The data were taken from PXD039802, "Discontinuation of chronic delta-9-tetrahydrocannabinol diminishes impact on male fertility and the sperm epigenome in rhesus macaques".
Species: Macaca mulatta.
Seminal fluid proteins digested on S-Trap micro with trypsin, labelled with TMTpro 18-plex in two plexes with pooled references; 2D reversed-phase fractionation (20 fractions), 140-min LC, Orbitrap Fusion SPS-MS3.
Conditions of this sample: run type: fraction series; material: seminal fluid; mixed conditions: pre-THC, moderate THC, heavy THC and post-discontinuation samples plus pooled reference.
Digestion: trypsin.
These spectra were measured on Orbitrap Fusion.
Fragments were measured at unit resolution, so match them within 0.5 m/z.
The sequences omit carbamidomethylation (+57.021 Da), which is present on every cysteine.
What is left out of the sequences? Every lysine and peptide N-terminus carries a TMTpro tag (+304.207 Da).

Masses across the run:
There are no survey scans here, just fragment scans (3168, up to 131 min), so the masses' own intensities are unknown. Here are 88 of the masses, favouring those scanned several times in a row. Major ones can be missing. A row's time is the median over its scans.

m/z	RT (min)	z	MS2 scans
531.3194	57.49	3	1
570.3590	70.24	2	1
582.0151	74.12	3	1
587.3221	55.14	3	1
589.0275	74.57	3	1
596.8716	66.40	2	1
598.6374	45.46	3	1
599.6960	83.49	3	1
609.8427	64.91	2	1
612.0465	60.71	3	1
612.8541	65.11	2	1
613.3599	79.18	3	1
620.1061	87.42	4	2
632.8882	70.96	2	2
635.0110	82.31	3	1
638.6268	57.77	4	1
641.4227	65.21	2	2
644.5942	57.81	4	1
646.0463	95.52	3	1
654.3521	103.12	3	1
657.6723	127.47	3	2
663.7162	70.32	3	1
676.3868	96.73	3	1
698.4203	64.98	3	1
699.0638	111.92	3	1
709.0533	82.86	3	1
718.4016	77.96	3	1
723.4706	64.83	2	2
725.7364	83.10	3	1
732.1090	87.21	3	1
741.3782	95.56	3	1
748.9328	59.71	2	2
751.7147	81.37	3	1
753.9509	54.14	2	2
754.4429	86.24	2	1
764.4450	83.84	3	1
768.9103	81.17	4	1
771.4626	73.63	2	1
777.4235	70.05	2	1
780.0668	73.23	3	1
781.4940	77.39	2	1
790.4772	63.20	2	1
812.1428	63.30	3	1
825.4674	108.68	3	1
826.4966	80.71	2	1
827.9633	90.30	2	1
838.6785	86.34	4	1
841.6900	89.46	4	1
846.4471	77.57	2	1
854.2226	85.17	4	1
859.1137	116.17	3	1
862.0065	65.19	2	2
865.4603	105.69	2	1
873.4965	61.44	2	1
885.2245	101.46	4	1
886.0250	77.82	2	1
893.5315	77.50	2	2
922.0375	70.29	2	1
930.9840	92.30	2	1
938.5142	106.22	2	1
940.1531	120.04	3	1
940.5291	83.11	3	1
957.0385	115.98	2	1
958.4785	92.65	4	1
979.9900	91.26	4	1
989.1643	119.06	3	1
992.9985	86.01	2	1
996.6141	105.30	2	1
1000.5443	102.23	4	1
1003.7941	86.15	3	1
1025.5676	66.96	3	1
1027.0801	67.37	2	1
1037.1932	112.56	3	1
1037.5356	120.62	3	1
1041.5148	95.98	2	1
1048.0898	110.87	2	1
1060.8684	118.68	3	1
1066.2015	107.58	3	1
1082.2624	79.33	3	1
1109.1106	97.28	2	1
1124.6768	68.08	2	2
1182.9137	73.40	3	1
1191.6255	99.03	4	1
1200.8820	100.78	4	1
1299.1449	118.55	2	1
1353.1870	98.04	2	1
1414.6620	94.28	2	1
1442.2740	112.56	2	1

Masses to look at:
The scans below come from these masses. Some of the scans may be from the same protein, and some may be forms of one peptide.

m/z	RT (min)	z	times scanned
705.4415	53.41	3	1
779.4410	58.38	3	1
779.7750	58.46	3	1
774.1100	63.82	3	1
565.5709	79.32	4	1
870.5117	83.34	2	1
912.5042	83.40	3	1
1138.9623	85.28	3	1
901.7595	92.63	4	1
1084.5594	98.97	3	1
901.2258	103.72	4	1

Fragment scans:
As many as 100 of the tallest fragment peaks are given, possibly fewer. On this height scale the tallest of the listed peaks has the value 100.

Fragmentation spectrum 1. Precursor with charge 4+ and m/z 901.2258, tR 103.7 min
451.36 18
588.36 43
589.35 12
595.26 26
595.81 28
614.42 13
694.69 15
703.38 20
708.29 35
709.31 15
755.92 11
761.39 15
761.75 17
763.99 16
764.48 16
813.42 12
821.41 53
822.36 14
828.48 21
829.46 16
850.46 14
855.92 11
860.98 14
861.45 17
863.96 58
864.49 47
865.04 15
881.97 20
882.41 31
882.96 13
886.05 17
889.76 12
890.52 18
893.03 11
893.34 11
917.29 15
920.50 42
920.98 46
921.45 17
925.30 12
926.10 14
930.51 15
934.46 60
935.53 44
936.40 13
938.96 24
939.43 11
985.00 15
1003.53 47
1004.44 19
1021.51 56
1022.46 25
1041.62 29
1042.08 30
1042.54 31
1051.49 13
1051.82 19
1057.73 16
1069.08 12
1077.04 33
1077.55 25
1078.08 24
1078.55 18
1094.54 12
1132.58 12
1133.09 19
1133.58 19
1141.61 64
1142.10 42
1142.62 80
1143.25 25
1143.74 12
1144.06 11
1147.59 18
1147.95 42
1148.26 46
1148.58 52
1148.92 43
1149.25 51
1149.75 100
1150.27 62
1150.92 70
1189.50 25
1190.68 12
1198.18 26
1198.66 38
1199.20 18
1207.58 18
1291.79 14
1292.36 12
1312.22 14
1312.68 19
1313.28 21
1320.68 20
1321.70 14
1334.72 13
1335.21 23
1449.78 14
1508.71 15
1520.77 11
Candidate: CNELLSWLEANQLAEKDEFDHK, high, 99%
Source protein: Heat shock 70 kDa protein 1-like (HSPA1L, F7CZ86)
Explained peaks:
y14^2+	1141.61
b5	934.46
y9^2+	863.96
b6	1021.51
b4	821.41
b6-H2O	1003.53
b5 isotope	935.53
y2	588.36
y10^2+	920.50
b3	708.29
y13^2+	1077.04
b12^2+	882.41
y12^2+	1041.62
y15^2+	1198.18
b6 isotope	1022.46
b13^2+	938.96
y8^2+	828.48
y3	703.38
b8	1320.68
b6-H2O isotope	1004.44
b17^2+	1312.68
y1	451.36
b7	1207.58
b3 isotope	709.31
y11^2+	985.00
b9	1449.78
b4 isotope	822.36
b8 isotope	1321.70
y4	850.46
y17^2+	1334.72
y6	1094.54
y2 isotope	589.35
b10	1520.77

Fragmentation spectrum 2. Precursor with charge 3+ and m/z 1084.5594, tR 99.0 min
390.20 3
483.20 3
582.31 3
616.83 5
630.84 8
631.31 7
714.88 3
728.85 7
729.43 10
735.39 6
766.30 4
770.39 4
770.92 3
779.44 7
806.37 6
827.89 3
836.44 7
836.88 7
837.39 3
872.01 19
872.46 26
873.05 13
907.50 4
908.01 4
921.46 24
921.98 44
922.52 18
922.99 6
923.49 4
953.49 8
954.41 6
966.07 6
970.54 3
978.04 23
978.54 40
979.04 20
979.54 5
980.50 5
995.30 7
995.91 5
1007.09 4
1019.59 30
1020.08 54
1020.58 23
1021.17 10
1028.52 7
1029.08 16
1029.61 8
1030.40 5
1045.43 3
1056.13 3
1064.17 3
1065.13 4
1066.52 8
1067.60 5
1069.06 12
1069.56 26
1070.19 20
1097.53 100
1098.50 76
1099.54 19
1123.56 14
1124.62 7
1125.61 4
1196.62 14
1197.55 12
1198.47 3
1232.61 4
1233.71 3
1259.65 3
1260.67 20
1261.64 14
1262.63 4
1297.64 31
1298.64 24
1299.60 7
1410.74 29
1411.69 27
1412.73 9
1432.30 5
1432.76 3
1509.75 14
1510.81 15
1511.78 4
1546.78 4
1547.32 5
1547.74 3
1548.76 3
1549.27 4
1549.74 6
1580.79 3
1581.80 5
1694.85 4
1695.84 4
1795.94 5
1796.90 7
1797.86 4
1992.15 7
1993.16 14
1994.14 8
Candidate: ETAEAFLGHPVTNAVITVPAYFNDSQR, high, 99%
Source protein: Heat shock 70 kDa protein 1-like (HSPA1L, F7CZ86)
Explained peaks:
y9	1097.53
y9 isotope	1098.50
b15^2+	921.98
y11	1297.64
b17-H2O^2+	1019.59
y12	1410.74
y12 isotope	1411.69
y11 isotope	1298.64
b16^2+	978.04
b9	1260.67
b14^2+	872.01
y13 isotope	1510.81
b8	1123.56
y10	1196.62
b9 isotope	1261.64
y13	1509.75
y10 isotope	1197.55
b18-H2O^2+	1069.06
b7	1066.52
b9^2+	630.84
b6	953.49
y18	1992.15
b17^2+	1028.52
b8 isotope	1124.62
b12^2+	779.44
b13^2+	836.44
b4	735.39
b5	806.37
b6 isotope	954.41
b7 isotope	1067.60
y16	1795.94
y6	766.30
y15 isotope	1695.84
y19^2+	1065.13
y15	1694.85
y14	1580.79
y3	390.20

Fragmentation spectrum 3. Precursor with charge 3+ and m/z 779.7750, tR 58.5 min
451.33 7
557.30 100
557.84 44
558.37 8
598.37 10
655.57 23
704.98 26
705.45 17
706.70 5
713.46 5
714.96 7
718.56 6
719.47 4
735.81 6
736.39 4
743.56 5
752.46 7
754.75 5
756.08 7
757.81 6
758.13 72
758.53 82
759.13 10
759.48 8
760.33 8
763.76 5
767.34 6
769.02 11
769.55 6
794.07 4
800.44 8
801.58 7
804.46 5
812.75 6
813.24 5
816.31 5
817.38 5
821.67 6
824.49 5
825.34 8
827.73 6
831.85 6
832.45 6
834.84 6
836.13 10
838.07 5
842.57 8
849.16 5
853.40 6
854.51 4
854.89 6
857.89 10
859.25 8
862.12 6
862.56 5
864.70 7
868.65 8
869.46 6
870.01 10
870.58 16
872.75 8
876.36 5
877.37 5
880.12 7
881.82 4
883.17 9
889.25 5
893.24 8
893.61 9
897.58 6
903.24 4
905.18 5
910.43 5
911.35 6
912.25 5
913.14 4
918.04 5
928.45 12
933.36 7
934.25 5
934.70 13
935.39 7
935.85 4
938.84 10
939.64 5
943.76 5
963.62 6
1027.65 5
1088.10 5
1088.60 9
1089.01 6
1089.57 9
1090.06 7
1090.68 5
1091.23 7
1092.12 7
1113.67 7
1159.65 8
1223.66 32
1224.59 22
Candidate: KFNDPVVQSDM(ox)K picked at isotope +1, high, 99%
Source protein: Heat shock 70 kDa protein 1-like (HSPA1L, F7CZ86)
Explained peaks:
b4^2+	557.30
y8	1223.66
b7^2+	704.98
b6^2+	655.57
y8 isotope	1224.59
b11-H2O^2+	934.70
y5	928.45
b8^2+	769.02
y2	598.37
b10^2+	870.01
y1	451.33
b4	1113.67
y3	713.46
y6	1027.65

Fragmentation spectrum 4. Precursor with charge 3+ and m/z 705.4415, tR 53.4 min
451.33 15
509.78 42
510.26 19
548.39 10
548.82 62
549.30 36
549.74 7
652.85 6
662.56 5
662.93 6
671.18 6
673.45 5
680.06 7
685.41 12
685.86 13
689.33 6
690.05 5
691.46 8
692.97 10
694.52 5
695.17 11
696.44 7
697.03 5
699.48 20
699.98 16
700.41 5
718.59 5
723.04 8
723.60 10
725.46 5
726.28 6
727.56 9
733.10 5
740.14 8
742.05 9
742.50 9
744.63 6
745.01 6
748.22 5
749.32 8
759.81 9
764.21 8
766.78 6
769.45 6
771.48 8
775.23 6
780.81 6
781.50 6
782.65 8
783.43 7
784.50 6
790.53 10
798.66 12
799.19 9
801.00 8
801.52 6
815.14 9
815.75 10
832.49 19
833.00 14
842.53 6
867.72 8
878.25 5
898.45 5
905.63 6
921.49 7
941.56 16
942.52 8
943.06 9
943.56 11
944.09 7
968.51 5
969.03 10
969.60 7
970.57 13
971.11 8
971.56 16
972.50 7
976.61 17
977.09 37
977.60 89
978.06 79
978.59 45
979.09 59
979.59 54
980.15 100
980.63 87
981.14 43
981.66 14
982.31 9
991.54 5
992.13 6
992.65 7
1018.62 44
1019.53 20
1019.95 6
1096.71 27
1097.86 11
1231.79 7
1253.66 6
Candidate: LRSEIDNVKK, fairly high, 90%
Source protein: Keratin, type II cytoskeletal 1 (KRT1, P04264, Homo sapiens) (or a close relative), a common contaminant
Explained peaks:
y4^2+	548.82
b6	1018.62
b6^2+	509.78
y4	1096.71
precursor-H2O^3+	699.48
b6 isotope	1019.53
b9^2+	832.49
y1	451.33
y4 isotope	1097.86
b4	790.53
y7^2+	727.56
b8	1231.79
y6^2+	662.93

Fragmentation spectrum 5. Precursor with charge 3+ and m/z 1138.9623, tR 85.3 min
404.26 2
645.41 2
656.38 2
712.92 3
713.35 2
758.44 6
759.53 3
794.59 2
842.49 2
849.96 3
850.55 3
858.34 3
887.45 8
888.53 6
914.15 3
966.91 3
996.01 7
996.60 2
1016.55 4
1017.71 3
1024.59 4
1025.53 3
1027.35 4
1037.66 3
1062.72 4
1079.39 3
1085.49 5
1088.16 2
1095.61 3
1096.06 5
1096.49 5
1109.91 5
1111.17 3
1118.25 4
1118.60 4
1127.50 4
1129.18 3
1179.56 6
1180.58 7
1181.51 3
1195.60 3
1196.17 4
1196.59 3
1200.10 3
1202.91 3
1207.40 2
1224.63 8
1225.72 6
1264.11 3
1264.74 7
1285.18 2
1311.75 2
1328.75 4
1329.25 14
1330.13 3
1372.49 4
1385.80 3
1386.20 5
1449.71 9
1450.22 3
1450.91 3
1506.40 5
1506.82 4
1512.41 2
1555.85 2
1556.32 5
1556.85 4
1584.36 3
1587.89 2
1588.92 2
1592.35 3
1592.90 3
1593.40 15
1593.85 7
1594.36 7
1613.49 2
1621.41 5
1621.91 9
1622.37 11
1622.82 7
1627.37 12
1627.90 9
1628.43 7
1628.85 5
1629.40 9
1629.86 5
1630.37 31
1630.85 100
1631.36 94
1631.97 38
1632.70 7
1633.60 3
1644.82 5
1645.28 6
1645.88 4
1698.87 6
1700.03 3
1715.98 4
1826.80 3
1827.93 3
Candidate: SKAEAESLYQ(deam)SKYEELQITAGR, medium, 80%
Source protein: Keratin, type II cytoskeletal 1 (KRT1, P04264, Homo sapiens) (or a close relative), a common contaminant, if the peptide is right
Explained peaks:
b15^2+	1329.25
b17^2+	1449.71
y8	887.45
b6	1224.63
b14^2+	1264.74
y14^2+	996.01
y7	758.44
y10	1179.56
b6 isotope	1225.72
b18^2+	1506.40
y16^2+	1096.06
y18^2+	1196.17
b19^2+	1556.85
b4	1024.59
b12^2+	1118.60
y9	1016.55
y13	1827.93
b20^2+	1592.35
b16^2+	1385.80
y7 isotope	759.53
b5	1095.61
b4 isotope	1025.53
b13^2+	1200.10
b9 isotope	1588.92
y6	645.41
b9	1587.89
y4	404.26
y21^2+	1512.41
b7	1311.75

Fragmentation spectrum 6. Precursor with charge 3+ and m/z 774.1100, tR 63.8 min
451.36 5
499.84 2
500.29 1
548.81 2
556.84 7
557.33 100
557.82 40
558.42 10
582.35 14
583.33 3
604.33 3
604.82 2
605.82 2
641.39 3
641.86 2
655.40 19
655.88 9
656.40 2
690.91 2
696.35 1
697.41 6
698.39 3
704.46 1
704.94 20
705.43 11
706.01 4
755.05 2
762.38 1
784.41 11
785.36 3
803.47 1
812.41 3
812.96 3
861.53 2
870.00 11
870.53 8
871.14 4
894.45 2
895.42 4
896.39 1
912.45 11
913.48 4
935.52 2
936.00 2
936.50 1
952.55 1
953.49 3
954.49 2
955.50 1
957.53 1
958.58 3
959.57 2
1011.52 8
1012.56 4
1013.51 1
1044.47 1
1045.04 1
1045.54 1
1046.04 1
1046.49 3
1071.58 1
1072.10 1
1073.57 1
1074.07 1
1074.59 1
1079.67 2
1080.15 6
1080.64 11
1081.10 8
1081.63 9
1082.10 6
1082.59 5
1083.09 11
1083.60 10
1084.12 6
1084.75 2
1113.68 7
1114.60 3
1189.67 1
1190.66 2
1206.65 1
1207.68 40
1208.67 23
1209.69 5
Candidate: KFNDPVVQSDMK, high, 99%
Source protein: Heat shock 70 kDa protein 1-like (HSPA1L, F7CZ86)
Explained peaks:
b4^2+	557.33
y8	1207.68
y8 isotope	1208.67
b7^2+	704.94
b6^2+	655.40
y2	582.35
y4	784.41
b10^2+	870.00
y5	912.45
y6	1011.52
b4	1113.68
y3	697.41
y1	451.36
y5-NH3	895.42
y5 isotope	913.48
y6 isotope	1012.56
y4 isotope	785.36
b9^2+	812.41
y2 isotope	583.33
b4 isotope	1114.60
y8^2+	604.33
y3 isotope	698.39
b11^2+	935.52
y8-NH3	1190.66
y5-H2O	894.45
y5-NH3 isotope	896.39

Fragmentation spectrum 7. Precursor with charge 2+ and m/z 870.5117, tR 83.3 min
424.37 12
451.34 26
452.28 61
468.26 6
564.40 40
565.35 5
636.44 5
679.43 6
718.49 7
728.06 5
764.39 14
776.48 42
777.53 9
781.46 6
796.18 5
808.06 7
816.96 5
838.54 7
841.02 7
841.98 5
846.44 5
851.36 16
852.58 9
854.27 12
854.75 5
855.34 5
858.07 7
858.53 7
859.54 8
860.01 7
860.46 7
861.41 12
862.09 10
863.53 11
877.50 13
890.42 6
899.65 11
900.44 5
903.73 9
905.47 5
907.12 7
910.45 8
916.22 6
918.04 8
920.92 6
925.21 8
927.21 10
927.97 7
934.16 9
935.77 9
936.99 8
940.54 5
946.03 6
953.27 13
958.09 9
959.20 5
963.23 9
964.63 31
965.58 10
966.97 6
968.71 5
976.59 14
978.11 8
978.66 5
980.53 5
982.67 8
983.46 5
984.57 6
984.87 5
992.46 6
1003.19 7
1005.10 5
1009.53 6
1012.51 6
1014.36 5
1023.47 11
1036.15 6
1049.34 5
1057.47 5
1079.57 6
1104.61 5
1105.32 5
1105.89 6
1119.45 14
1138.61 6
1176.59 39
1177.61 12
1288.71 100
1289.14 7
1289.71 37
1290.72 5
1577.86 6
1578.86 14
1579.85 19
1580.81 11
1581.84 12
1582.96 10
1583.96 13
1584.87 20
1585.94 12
Candidate: FPSQLSPDLK, high, 99%
Source protein: a variant or close relative of cAMP-dependent protein kinase catalytic subunit alpha (PRKACA, A0A1D5R1I4)
Explained peaks:
y9	1288.71
b1	452.28
y4	776.48
y2	564.40
b8	1176.59
b6	964.63
y1	451.34
y6	976.59
b4	764.39
b5	877.50
a1	424.37
precursor-H2O^2+	861.41
b8 isotope	1177.61
y5	863.53
b6 isotope	965.58
y4 isotope	777.53
b5-H2O	859.54
y3	679.43
y7	1104.61
y2 isotope	565.35
b3	636.44
y5-NH3	846.44

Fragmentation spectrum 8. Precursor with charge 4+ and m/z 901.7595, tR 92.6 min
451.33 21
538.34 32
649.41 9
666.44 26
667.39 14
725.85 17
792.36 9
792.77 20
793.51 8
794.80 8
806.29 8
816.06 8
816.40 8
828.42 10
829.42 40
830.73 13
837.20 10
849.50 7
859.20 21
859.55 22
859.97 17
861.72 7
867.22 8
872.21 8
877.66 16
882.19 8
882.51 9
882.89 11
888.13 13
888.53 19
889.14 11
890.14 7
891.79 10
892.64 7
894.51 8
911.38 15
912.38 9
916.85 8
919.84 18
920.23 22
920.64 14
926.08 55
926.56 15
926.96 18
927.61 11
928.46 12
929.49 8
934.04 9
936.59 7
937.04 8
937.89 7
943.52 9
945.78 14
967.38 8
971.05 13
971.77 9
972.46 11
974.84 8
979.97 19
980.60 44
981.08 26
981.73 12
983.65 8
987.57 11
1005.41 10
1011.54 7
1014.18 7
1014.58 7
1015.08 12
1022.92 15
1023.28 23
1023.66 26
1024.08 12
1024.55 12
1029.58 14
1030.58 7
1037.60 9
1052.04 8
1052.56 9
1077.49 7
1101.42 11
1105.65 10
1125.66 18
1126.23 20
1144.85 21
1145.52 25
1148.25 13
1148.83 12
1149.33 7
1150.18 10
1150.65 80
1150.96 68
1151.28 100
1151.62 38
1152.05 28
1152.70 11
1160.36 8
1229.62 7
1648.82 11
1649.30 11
Candidate: AQYEDIAQKSKAEAESLYQSK, fairly high, 90%
Source protein: Keratin, type II cytoskeletal 1 (KRT1, P04264, Homo sapiens) (or a close relative), a common contaminant
Explained peaks:
b17^3+	926.08
b18^3+	980.60
y4	829.42
y2	538.34
y3	666.44
y1	451.33
b5	911.38
y6	1029.58
b9^2+	828.42
b3-H2O or y3-NH3	649.41
b5 isotope	912.38
b10^2+	872.21
b5-NH3	894.51
y13^3+	794.80
y17^3+	937.04
b14^3+	816.40
b20^3+	1052.04
y6-H2O	1011.54
y6 isotope	1030.58
y8	1229.62
b7-H2O	1077.49

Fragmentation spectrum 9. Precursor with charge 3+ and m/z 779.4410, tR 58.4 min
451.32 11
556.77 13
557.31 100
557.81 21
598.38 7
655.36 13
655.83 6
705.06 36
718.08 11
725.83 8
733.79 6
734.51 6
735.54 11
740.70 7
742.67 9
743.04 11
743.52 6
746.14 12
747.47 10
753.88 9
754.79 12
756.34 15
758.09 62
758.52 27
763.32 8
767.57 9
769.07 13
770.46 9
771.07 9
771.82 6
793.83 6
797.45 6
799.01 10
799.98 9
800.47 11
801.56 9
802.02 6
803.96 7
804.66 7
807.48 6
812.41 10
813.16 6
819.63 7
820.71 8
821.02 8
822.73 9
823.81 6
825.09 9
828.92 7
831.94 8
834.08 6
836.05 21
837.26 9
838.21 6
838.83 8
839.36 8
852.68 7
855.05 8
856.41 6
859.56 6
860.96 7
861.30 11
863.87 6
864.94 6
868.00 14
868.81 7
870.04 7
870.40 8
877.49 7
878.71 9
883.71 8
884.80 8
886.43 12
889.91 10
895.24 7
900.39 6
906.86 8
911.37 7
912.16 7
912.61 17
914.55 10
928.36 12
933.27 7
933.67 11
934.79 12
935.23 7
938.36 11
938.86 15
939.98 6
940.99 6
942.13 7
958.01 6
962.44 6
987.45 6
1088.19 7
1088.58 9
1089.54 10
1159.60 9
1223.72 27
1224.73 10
Relative to scan 6, the neutral mass is about 15.99 Da heavier. The peaks in common include scan 6's b4^2+, b6^2+, b7^2+, b9^2+, b10^2+ and y1. Moved by the same mass: scan 6's y2 to 598.38, y5 to 928.36, y8 to 1223.72.
Candidate: KFNDPVVQSDM(ox)K, high, 99%
Source protein: Heat shock 70 kDa protein 1-like (HSPA1L, F7CZ86)
Explained peaks:
b4^2+	557.31
b7^2+	705.06
y8	1223.72
b6^2+	655.36
b8^2+	769.07
y5	928.36
y1	451.32
y4 or y11^2+	800.47
y8 isotope	1224.73
b9^2+	812.41
b10^2+	870.40
b2	884.80
y2	598.38

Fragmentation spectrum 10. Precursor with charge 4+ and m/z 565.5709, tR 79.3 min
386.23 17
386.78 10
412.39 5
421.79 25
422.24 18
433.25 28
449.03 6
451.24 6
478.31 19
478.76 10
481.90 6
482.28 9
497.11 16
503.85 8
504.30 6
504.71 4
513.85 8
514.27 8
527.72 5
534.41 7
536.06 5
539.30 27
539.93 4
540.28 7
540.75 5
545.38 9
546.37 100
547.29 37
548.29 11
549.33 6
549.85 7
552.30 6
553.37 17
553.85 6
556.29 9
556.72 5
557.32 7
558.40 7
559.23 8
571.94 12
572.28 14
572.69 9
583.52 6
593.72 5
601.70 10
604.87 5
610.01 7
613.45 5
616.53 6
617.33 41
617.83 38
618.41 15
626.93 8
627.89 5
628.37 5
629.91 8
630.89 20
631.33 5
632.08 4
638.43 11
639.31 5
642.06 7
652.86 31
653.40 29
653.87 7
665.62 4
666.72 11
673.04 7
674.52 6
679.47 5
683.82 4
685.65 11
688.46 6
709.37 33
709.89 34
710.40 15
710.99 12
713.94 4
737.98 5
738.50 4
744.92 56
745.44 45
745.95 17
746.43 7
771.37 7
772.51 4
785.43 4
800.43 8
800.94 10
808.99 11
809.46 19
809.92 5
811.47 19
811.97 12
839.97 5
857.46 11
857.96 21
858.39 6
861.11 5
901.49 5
Candidate: QLPQALAPHVDFVGGLHR, high, 99%
Source protein: Tripeptidyl-peptidase 1 (TPP1, F7BXH4)
Explained peaks:
b2	546.37
y14^2+	744.92
y11^2+	617.33
b2 isotope	547.29
y13^2+	709.89
y12^2+	652.86
b1	433.25
y5	539.30
b9^2+	630.89
b12^2+	811.47
y6	638.43
y16^2+	857.46
y15^2+	808.99
y4	482.28
b4	771.37
y6 isotope	639.31
b4 isotope	772.51
y7	785.43

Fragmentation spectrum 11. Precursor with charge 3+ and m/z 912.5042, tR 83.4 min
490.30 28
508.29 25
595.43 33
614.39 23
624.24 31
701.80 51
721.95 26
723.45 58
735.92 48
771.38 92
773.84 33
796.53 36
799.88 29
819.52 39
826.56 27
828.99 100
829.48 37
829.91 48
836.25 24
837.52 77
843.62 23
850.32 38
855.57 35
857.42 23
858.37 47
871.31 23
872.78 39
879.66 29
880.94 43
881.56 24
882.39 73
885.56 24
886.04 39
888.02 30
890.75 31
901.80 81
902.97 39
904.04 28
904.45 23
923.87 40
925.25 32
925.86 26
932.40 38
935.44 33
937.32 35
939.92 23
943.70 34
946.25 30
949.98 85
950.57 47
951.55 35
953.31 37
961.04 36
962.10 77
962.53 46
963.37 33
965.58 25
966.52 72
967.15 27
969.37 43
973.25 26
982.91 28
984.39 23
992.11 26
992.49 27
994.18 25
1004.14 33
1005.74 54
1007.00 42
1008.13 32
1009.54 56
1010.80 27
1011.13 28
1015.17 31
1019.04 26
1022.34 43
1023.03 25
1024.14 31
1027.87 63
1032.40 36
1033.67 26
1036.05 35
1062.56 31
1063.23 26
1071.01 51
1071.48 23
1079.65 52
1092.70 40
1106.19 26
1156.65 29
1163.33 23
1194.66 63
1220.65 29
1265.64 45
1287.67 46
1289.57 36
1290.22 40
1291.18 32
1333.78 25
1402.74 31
Candidate: GYVVGQALQLHADIENQSGK, high, 99%
Source protein: Arrestin domain-containing protein 1 (ARRDC1, H9ZFD9)
Explained peaks:
b13^2+	828.99
b12^2+	771.38
b15^2+	949.98
y5	837.52
y6	966.52
y8	1194.66
y4 or b4	723.45
y7	1079.65
b17^2+	1071.01
y10^2+	701.80
b11^2+	735.92
y9	1265.64
y16^2+ or b16^2+	1007.00
b8	1092.70
y3	595.43
y10	1402.74
b9	1220.65
y2-H2O or b7^2+	490.30
y2	508.29
b10	1333.78
b14^2+	885.56

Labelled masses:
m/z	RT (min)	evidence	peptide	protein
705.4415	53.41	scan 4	LRSEIDNVKK	KRT1 of Homo sapiens (or a close relative), a contaminant
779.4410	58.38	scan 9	KFNDPVVQSDM(ox)K	HSPA1L
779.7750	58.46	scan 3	KFNDPVVQSDM(ox)K picked at isotope +1	HSPA1L
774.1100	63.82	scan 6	KFNDPVVQSDMK	HSPA1L
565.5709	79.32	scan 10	QLPQALAPHVDFVGGLHR	TPP1
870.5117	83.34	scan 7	FPSQLSPDLK	a variant or close relative of PRKACA
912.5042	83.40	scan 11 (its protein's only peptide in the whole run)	GYVVGQALQLHADIENQSGK	ARRDC1 (rests on one peptide)
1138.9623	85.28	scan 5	SKAEAESLYQ(deam)SKYEELQITAGR (uncertain)	KRT1 of Homo sapiens (or a close relative), a contaminant, if the peptide is right
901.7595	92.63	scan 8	AQYEDIAQKSKAEAESLYQSK	KRT1 of Homo sapiens (or a close relative), a contaminant
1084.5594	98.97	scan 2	ETAEAFLGHPVTNAVITVPAYFNDSQR	HSPA1L
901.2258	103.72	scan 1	CNELLSWLEANQLAEKDEFDHK	HSPA1L

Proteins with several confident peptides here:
- Scans 1, 2, 3, 6 and 9: 3 peptides of Heat shock 70 kDa protein 1-like (HSPA1L, F7CZ86). These scans cover residues 79-90, 131-157 and 576-597 of its 641 residues.
- Scans 4 and 8: 2 peptides of Keratin, type II cytoskeletal 1 (KRT1, P04264, Homo sapiens), a common contaminant. These scans cover residues 356-376 and 408-417 of its 644 residues. Scan 5 may belong here too.